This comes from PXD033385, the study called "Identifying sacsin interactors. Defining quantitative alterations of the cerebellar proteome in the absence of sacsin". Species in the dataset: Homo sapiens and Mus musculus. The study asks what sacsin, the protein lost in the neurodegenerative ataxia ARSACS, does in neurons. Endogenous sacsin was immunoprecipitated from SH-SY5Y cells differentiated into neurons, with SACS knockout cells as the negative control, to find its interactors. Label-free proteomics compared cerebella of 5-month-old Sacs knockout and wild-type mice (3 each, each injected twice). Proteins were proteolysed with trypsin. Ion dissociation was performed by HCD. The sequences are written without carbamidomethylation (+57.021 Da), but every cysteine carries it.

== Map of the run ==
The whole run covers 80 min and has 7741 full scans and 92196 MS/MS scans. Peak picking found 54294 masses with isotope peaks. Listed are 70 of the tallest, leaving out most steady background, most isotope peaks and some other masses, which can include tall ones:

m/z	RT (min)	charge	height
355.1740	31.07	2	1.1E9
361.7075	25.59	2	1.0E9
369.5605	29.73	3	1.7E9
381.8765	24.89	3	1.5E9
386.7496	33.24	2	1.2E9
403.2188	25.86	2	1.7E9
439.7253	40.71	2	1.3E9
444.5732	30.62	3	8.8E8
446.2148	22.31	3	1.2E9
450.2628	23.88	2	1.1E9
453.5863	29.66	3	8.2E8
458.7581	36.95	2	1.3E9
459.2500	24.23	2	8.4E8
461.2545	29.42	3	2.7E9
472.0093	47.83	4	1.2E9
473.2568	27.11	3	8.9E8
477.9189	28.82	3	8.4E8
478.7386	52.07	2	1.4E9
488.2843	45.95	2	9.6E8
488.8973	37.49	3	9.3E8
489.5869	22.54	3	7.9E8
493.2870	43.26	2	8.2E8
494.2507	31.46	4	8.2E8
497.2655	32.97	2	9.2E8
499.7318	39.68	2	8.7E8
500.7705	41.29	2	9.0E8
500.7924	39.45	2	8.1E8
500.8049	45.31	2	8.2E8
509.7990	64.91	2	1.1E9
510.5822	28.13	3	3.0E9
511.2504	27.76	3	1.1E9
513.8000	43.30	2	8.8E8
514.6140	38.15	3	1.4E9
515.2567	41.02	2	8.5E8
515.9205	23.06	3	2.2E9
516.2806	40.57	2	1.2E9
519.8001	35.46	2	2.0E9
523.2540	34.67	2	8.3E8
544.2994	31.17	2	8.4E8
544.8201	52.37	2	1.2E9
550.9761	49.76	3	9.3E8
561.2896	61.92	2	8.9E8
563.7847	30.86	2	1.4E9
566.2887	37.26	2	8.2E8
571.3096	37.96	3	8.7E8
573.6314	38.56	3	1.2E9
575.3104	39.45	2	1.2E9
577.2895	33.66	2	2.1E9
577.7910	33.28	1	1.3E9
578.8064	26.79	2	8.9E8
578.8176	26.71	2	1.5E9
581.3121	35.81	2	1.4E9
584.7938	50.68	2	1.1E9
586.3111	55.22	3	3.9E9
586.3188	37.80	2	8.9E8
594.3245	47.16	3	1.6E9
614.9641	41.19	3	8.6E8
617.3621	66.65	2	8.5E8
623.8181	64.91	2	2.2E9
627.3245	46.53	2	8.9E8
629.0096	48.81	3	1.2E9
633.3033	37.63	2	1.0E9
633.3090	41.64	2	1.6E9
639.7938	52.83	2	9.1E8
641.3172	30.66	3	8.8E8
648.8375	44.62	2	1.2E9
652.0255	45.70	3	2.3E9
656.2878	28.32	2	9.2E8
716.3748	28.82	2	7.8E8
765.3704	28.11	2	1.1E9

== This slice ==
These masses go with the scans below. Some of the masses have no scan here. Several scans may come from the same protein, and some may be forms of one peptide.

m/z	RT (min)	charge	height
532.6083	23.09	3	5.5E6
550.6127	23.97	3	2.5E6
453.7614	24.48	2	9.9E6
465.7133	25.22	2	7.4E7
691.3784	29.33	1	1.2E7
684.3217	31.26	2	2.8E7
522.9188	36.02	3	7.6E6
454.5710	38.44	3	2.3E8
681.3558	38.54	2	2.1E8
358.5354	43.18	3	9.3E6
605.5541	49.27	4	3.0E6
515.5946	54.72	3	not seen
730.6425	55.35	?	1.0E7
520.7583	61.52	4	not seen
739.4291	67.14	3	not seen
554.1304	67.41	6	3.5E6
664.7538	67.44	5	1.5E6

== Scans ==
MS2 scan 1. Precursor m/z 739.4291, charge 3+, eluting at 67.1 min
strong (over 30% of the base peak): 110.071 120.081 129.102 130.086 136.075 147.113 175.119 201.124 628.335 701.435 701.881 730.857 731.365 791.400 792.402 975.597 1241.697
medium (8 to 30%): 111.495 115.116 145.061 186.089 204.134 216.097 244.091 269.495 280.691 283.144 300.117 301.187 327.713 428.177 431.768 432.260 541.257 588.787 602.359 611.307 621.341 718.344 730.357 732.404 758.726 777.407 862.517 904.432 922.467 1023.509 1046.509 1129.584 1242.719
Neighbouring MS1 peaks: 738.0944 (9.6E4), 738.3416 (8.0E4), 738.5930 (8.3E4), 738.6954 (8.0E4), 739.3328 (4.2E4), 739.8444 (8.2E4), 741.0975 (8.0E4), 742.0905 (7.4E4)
Annotated peaks:
110.071: immonium H
175.119: y_1
300.117: int. PSD
428.177: int. PSDQ
431.768: b_7^2
432.260: y_4
602.359: y_6
621.341: y_12^2
701.435: y_7
701.881: b_12^2
732.404: b_6-17
862.517: b_7
975.597: b_8
1241.697: y_12
Best hit: KIHQIELIPSDQLVAVISGR
How sure: probable

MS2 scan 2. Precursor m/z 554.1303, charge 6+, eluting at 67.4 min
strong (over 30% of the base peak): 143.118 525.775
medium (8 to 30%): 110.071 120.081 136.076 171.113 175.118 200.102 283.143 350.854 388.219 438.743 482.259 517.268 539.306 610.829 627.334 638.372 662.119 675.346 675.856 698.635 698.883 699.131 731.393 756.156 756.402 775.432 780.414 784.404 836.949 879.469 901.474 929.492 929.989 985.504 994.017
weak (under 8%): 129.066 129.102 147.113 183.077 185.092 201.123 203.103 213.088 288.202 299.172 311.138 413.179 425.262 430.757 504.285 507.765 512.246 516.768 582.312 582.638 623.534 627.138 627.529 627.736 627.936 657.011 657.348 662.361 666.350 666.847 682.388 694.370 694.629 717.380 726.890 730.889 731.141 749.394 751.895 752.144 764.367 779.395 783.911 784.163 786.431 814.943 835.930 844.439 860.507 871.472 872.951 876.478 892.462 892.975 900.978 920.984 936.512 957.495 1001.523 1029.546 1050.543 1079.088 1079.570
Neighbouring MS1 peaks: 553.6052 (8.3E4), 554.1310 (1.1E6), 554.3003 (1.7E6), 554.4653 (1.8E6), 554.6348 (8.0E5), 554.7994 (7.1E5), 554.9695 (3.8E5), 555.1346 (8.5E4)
Annotated peaks:
110.071: immonium H
120.081: immonium F
143.118: a_2
171.113: b_2
175.118: y_1
200.102: int. AQ
201.123: int. VT
288.202: y_2
299.172: b_3
350.854: y_9^3
388.219: y_6^2
413.179: int. SSTH
425.262: y_3
438.743: y_7^2
482.259: y_8^2
516.768: y_9-18^2
517.268: y_9-18^2 M+1
525.775: y_9^2
539.306: y_4
582.312: y_10^2
610.829: y_11^2
638.372: y_5
666.350: y_12-18^2
666.847: y_12-18^2 M+1
675.346: y_12^2
682.388: y_18^3
775.432: y_6
872.951: b_15^2
876.478: y_7
920.984: b_16-17^2
929.492: b_16^2
1050.543: y_9
Best hit: VAQTEFDRQAEVTRLLLEGISSTHVNHLR
How sure: secure

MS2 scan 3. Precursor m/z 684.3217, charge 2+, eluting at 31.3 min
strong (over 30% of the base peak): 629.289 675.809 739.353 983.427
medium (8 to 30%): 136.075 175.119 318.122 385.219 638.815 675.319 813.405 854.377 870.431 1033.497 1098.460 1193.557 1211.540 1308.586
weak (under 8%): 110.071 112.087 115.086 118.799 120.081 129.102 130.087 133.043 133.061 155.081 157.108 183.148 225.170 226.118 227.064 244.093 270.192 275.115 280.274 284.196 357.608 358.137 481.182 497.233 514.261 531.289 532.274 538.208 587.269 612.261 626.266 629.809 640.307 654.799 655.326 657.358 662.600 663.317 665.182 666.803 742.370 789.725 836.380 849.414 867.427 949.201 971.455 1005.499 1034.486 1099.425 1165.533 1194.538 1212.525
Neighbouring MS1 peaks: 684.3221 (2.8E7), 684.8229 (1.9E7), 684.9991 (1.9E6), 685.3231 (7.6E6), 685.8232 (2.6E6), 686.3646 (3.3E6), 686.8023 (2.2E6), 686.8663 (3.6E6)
Annotated peaks:
112.087: immonium R-17
133.043: immonium C(cam)
136.075: immonium Y
157.108: y_1-18
175.119: y_1
270.192: b_2
318.122: y_2-17
385.219: b_3
481.182: y_3-17
497.233: b_4-17
514.261: b_4
538.208: y_4-17
612.261: b_5-17
626.266: y_5
629.289: b_5
675.319: precursor-18^2
675.809: precursor-17^2
739.353: y_6
742.370: b_6
813.405: b_7
836.380: y_7-18
854.377: y_7
870.431: b_8
983.427: y_8
1005.499: a_9
1033.497: b_9
1098.460: y_9
1211.540: y_10
Best hit: RLDEDLAGYCR
How sure: secure

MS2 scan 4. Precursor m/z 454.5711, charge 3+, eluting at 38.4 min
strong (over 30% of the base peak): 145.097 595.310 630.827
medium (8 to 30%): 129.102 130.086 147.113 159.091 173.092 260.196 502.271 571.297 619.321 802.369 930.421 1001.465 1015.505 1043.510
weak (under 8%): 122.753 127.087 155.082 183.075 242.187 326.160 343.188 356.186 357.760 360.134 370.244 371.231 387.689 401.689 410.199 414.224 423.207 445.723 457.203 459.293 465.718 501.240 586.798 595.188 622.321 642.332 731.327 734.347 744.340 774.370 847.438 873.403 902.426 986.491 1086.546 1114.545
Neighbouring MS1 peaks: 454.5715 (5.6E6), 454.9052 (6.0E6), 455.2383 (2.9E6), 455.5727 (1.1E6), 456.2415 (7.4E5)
Annotated peaks:
129.102: y_1-18
130.086: y_1-17
145.097: a_2
147.113: y_1
155.082: b_2-18
159.091: immonium W
173.092: b_2
242.187: y_2-18
260.196: y_2
343.188: int. WR
360.134: int. CAQ
370.244: y_3-18
371.231: y_3-17
414.224: int. AWR
459.293: y_4
502.271: y_8^2
571.297: int. WRLD
586.798: y_9-17^2
595.310: y_9^2
619.321: y_5
622.321: y_10-17^2
630.827: y_10^2
734.347: y_6
847.438: y_7
Best hit: TAWRLDCAQLK
How sure: secure

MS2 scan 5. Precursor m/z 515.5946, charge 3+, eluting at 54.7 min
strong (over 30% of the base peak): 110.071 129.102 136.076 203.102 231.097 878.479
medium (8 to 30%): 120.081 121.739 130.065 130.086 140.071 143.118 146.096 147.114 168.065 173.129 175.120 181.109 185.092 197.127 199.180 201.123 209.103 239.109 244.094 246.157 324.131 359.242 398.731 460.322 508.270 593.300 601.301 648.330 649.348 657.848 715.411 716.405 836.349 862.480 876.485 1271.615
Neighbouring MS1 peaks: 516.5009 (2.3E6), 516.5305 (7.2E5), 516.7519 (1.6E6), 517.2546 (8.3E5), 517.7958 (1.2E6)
Annotated peaks:
110.071: immonium H
120.081: immonium F
175.120: y_1
203.102: a_2
231.097: b_2
244.094: int. EN
246.157: y_2
359.242: y_3
508.270: y_8^2
601.301: y_10^2
657.848: y_11^2
715.411: y_6
862.480: y_7
Best hit: TELDAH(ox)FENLLAR
How sure: favoured

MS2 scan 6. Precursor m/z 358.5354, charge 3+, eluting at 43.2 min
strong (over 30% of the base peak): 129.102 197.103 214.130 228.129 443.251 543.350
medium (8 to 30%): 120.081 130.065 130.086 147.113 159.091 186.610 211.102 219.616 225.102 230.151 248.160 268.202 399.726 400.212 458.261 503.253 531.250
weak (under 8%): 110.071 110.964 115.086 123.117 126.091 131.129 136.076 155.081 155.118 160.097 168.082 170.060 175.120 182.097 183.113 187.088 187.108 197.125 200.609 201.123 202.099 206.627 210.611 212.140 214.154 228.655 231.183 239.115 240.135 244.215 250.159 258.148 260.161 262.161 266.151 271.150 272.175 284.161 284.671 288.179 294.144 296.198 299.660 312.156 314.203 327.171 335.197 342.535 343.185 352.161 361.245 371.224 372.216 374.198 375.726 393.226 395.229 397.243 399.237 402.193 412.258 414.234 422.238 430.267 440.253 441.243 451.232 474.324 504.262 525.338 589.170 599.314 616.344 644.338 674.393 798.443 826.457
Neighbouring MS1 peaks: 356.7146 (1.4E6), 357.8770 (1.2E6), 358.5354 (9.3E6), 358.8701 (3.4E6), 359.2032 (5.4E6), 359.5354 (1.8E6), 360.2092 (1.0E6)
Annotated peaks:
129.102: y_1-18
130.086: y_1-17
147.113: y_1
159.091: immonium W
197.103: b_2-17
200.609: b_3^2
214.130: b_2
230.151: y_2-18
248.160: y_2
266.151: int. S(-h2o)LT-18
272.175: y_5^2
284.161: int. S(-h2o)LT
296.198: int. LS(-h2o)L
361.245: y_3
372.216: a_3
397.243: int. LS(-h2o)LT
400.212: b_3
412.258: y_4-18
430.267: y_4
503.253: a_4
525.338: y_5-18
531.250: b_4
543.350: y_5
644.338: b_5
674.393: y_6
Best hit: GRWMLS(-h2o)LTK
How sure: probable

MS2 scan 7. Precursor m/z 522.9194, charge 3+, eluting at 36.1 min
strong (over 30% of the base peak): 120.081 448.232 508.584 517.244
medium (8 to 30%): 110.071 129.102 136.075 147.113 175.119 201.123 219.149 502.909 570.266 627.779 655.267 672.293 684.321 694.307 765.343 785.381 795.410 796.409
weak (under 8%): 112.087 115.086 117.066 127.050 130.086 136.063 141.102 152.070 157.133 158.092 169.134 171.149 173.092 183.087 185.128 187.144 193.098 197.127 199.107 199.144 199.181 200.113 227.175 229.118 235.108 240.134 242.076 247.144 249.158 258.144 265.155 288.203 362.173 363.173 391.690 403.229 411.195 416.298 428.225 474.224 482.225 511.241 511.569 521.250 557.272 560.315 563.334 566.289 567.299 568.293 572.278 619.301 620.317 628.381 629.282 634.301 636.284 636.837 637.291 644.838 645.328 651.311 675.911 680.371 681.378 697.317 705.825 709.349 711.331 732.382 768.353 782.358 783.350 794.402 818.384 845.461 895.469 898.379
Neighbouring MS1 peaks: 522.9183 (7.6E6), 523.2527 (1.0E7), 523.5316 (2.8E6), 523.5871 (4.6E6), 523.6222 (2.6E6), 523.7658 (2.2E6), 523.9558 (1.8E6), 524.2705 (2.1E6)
Annotated peaks:
112.087: immonium R-17
136.075: immonium Y
157.133: int. LA-28
158.092: y_1-17
175.119: y_1
185.128: int. LA
200.113: b_1
201.123: int. LD-28
229.118: int. LD
391.690: y_6^2
411.195: b_3-17
428.225: b_3
448.232: y_7^2
474.224: y_3-17
517.244: precursor-17^3
557.272: b_4
570.266: y_9^2
627.779: y_10^2
637.291: y_4-17
655.267: b_5-17
672.293: b_5
684.321: y_11^2
694.307: y_5-17
711.331: y_5
765.343: y_6-17
768.353: b_6-17
785.381: b_6
Best hit: (carb)-RLDEDLAGYCRR
How sure: probable

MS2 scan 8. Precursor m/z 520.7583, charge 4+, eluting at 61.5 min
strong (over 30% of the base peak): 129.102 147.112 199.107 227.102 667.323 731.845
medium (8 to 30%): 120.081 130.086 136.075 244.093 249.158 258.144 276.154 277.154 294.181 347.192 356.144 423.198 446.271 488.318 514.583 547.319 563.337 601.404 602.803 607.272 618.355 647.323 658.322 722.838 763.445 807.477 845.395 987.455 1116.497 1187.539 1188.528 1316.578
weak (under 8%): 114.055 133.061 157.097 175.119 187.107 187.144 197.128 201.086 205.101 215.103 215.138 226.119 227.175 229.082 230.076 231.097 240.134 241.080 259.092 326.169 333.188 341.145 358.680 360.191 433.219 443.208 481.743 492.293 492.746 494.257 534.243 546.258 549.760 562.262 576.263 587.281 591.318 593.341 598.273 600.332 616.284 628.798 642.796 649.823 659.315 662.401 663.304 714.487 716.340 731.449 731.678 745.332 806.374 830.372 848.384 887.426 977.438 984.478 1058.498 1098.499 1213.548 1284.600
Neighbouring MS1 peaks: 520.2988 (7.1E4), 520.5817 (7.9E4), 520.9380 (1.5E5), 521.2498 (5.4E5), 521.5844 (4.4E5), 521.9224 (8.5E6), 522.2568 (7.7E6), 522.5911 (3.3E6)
Annotated peaks:
120.081: immonium F
129.102: y_1-18
130.086: y_1-17
147.112: y_1
258.144: y_2-18
276.154: y_2
433.219: b_3
534.243: y_4
562.262: b_4
587.281: b_10-18^2
647.323: y_5
663.304: b_5
830.372: b_7-18
848.384: b_7
977.438: b_8
Best hit: RFEETGQELTELLEEEK
How sure: secure

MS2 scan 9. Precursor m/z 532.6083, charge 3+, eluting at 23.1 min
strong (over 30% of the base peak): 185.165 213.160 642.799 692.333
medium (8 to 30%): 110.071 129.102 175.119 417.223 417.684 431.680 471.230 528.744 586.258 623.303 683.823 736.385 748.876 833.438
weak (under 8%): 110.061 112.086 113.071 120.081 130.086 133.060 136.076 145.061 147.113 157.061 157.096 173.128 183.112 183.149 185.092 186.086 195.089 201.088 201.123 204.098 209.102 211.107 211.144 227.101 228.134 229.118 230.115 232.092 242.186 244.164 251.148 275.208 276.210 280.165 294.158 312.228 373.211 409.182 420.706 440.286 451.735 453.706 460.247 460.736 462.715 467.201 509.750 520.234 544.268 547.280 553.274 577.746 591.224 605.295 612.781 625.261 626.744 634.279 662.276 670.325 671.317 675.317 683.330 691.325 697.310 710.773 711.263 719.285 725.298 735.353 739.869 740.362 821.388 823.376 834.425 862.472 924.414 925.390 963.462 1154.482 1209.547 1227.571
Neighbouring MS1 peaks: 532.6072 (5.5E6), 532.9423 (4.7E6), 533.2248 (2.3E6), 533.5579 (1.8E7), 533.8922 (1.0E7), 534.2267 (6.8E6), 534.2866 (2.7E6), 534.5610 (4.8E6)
Annotated peaks:
110.071: immonium H
112.086: immonium R-17
175.119: y_1
185.165: a_2
201.123: int. LD-28
213.160: b_2
229.118: int. LD
312.228: b_3
420.706: y_6^2
462.715: y_7-17^2
471.230: y_7^2
520.234: y_8-17^2
528.744: y_8^2
577.746: y_9-17^2
586.258: y_9^2
642.799: y_10^2
683.330: y_11-18^2
683.823: y_11-17^2
692.333: y_11^2
739.869: y_12-18^2
740.362: y_12-17^2
748.876: y_12^2
823.376: y_6-17
1154.482: y_9-17
Best hit: VLVLDDTNHERER
How sure: secure

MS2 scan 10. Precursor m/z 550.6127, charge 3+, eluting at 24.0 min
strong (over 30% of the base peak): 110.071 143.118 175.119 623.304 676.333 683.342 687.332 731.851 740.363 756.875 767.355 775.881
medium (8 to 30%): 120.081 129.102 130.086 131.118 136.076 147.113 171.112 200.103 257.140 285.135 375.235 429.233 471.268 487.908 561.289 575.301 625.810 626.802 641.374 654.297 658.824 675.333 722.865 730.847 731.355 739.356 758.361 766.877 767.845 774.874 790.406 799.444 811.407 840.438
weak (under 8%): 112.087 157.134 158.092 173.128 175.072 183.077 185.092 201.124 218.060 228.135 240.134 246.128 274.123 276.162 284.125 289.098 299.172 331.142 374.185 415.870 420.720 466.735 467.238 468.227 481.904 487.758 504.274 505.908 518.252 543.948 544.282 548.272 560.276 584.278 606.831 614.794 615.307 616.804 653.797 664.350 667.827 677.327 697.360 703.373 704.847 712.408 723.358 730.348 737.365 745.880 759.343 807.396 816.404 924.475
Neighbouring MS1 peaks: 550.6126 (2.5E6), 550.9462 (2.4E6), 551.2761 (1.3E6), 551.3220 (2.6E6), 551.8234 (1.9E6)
Against scan 2, the neutral mass is about 1669.92 Da lighter. Recurring here: that scan's b_2, b_3 and y_1.
Annotated peaks:
112.087: immonium R-17
120.081: immonium F
143.118: a_2
158.092: y_1-17
171.112: b_2
173.128: int. VT-28
175.119: y_1
200.103: int. AQ
201.124: int. VT
299.172: b_3
375.235: y_3
487.758: y_8^2
504.274: y_4
561.289: y_9^2
616.804: y_10-18^2
625.810: y_10^2
667.827: y_11-17^2
676.333: b_6
703.373: y_6
731.355: y_12-18^2
731.851: y_12-17^2
740.363: y_12^2
766.877: y_13-18^2
775.881: y_13^2
Best hit: VAQTEFDRQAEVTR
How sure: secure

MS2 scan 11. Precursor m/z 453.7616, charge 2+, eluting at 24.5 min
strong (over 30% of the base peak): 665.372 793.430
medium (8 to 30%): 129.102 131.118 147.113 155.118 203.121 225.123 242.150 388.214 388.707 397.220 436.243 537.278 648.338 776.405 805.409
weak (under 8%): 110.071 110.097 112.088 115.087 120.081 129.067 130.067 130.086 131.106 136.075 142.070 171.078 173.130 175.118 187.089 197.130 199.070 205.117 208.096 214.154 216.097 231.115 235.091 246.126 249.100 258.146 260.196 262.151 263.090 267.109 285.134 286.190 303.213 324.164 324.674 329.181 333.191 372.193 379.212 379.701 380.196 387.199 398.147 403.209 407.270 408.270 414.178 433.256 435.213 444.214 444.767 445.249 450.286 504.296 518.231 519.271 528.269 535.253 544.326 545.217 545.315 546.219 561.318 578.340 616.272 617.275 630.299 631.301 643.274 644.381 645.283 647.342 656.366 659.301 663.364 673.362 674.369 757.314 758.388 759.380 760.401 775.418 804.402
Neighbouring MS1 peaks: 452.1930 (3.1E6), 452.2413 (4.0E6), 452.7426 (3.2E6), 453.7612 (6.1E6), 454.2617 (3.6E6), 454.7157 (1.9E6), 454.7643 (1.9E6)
Annotated peaks:
112.088: immonium R-17
120.081: immonium F
129.102: y_1-18
130.086: y_1-17
147.113: y_1
214.154: a_2
216.097: int. QS
225.123: b_2-17
242.150: b_2
286.190: y_2-17
303.213: y_2
324.674: y_5-17^2
329.181: b_3
333.191: y_5^2
372.193: b_6-17^2
388.214: y_6-18^2
388.707: y_6-17^2
397.220: y_6^2
433.256: y_3-17
445.249: precursor-17^2
450.286: y_3
561.318: y_4-17
578.340: y_4
665.372: y_5
775.418: y_6-18
776.405: y_6-17
793.430: y_6
Best hit: IQSQFRK
How sure: secure

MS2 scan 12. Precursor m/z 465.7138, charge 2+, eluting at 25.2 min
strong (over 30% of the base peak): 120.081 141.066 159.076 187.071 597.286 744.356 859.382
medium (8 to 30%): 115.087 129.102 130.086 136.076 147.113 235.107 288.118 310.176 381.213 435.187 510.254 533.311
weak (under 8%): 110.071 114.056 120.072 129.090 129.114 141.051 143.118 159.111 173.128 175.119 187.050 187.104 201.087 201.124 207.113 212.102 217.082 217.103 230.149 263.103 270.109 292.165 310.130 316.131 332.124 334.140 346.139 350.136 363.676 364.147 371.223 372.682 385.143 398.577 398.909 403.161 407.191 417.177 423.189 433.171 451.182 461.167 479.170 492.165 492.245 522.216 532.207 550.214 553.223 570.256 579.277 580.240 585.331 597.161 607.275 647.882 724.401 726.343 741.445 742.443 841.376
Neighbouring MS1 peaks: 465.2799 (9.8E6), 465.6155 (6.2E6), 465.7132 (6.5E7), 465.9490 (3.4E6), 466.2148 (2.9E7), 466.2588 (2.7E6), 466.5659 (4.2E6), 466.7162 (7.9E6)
Annotated peaks:
120.081: immonium F
129.102: y_1-18
130.086: y_1-17
136.076: immonium Y
147.113: y_1
159.076: a_2
187.071: b_2
201.087: int. EA
207.113: int. FS-28
217.082: int. SE
235.107: int. FS
263.103: int. DF
270.109: int. SEA-18
288.118: int. SEA
292.165: y_2-18
310.176: y_2
316.131: b_3-18
332.124: int. DFS-18
334.140: b_3
350.136: int. DFS
363.676: y_6-18^2
372.682: y_6^2
381.213: y_3
403.161: b_4-18
435.187: int. FSEA
451.182: int. SEAY
492.245: y_4-18
510.254: y_4
522.216: a_5
532.207: b_5-18
550.214: b_5
579.277: y_5-18
597.286: y_5
726.343: y_6-18
744.356: y_6
841.376: y_7-18
859.382: y_7
Best hit: ADFSEAYK
How sure: secure

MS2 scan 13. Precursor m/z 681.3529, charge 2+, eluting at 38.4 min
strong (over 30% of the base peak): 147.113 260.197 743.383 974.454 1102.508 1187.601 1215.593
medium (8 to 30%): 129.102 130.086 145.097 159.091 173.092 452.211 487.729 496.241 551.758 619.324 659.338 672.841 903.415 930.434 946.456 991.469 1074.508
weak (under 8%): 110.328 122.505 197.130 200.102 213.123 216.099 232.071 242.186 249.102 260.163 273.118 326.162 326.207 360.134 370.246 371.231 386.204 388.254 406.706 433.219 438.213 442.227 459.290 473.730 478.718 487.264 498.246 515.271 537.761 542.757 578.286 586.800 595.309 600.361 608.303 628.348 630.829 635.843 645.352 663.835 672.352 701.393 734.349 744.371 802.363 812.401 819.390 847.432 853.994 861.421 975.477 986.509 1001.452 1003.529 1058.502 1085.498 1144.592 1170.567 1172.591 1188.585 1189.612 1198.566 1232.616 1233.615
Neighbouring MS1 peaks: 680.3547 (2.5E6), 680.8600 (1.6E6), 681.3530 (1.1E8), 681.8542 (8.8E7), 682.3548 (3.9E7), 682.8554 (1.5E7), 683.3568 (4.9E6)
Same neutral mass as scan 4, at another charge and at about the same time. Shared peaks include scan 4's y_1, y_2, y_4, y_5, y_6, y_7, y_9^2 and y_10^2.
Annotated peaks:
129.102: y_1-18
130.086: y_1-17
145.097: a_2
147.113: y_1
159.091: immonium W
173.092: b_2
200.102: int. AQ
242.186: y_2-18
260.197: y_2
360.134: int. CAQ
370.246: y_3-18
371.231: y_3-17
388.254: y_3
452.211: b_7^2
459.290: y_4
478.718: b_8-18^2
487.729: b_8^2
498.246: b_4-17
515.271: b_4
542.757: b_9-18^2
551.758: b_9^2
586.800: y_9-17^2
595.309: y_9^2
608.303: b_10^2
619.324: y_5
630.829: y_10^2
672.352: precursor-18^2
672.841: precursor-17^2
734.349: y_6
743.383: b_6
847.432: y_7
903.415: b_7
946.456: a_8
974.454: b_8
986.509: y_8-17
1003.529: y_8
1074.508: a_9
1102.508: b_9
1172.591: y_9-17
1187.601: a_10
1189.612: y_9
1198.566: b_10-17
1215.593: b_10
Best hit: TAWRLDCAQLK
How sure: secure
Probably co-isolated: NTGIICTIGPASR (2+, m/z 680.36): b_2 216.099, b_3 273.118, b_4 386.204, y_5 487.264, y_7 701.393, y_8 861.421

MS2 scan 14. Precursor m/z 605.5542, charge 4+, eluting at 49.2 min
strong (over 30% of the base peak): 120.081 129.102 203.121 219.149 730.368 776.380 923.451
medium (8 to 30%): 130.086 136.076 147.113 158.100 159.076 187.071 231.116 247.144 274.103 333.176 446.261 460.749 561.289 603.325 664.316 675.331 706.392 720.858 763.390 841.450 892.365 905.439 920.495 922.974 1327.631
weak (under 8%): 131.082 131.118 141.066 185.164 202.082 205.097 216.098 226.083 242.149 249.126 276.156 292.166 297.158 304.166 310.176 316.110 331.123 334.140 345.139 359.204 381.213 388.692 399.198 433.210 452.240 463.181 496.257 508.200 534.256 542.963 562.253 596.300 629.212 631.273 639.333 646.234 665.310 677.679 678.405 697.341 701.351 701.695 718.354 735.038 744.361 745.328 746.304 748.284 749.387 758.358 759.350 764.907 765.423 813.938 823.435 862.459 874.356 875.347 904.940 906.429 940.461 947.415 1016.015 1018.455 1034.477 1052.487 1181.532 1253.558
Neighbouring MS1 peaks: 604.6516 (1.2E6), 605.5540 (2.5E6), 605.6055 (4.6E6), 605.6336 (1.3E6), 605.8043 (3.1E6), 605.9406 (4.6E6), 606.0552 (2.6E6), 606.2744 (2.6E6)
Against scan 12, the neutral mass is about 1488.77 Da heavier. The peaks in common include scan 12's y_1, y_2, y_3 and y_6.
Annotated peaks:
120.081: immonium F
129.102: y_1-18
130.086: y_1-17
136.076: immonium Y
147.113: y_1
203.121: a_2
231.116: b_2
274.103: int. SAD
292.166: y_2-18
310.176: y_2
334.140: int. ADF
345.139: int. SADA
381.213: y_3
639.333: y_17^3
664.316: y_12^2
677.679: y_18^3
701.351: y_19^3
720.858: y_13^2
730.368: y_20^3
744.361: y_6
758.358: b_21^3
763.390: y_21^3
841.450: y_15^2
922.974: y_16^2
1016.015: y_18^2
1327.631: y_12
Best hit: MVSADAYKIIPGSRADFSEAYK
How sure: secure
Probably co-isolated: VFGEESNEFTNDLGEK (3+, m/z 605.61): b_2 247.144, y_2 276.156, b_3 304.166, y_3 333.176, b_4 433.210, y_4 446.261, y_5 561.289, b_5 562.253, y_6 675.331, y_7 776.380, b_8 892.365, y_8 923.451, y_9 1052.487, y_11 1253.558

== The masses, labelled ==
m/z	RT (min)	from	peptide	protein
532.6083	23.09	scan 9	VLVLDDTNHERER	Cnp
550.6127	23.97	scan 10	VAQTEFDRQAEVTR	Sh3glb2
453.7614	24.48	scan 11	IQSQFRK	Pcp4
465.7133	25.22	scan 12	ADFSEAYK	Cnp
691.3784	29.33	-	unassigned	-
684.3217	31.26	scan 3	RLDEDLAGYCR	Cnp
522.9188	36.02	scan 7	(carb)-RLDEDLAGYCRR	Cnp
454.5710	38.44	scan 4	TAWRLDCAQLK	Cnp
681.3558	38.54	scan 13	TAWRLDCAQLK	Cnp
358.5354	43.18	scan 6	GRWMLS(-h2o)LTK	Cnp
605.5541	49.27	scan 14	MVSADAYKIIPGSRADFSEAYK	Cnp
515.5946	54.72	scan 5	TELDAH(ox)FENLLAR (uncertain)	Sh3glb2, if the peptide is right
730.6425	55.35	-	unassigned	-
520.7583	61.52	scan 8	RFEETGQELTELLEEEK	Arl3
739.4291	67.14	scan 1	KIHQIELIPSDQLVAVISGR	Cdc42bpa
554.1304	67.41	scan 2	VAQTEFDRQAEVTRLLLEGISSTHVNHLR	Sh3glb2
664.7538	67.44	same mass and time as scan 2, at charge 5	VAQTEFDRQAEVTRLLLEGISSTHVNHLR	Sh3glb2

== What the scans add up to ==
- Scans 2 and 10: 2 peptides of Endophilin-B2 (Sh3glb2, Q8R3V5). These scans cover residues 223-251 of its 400 residues. Scan 5 may belong here too.
- Scans 3, 4, 6, 7, 9, 12, 13 and 14: 7 peptides of 2',3'-cyclic-nucleotide 3'-phosphodiesterase (Cnp, P16330). These scans cover residues 80-113, 117-129, 151-161 and 377-385 of its 420 residues.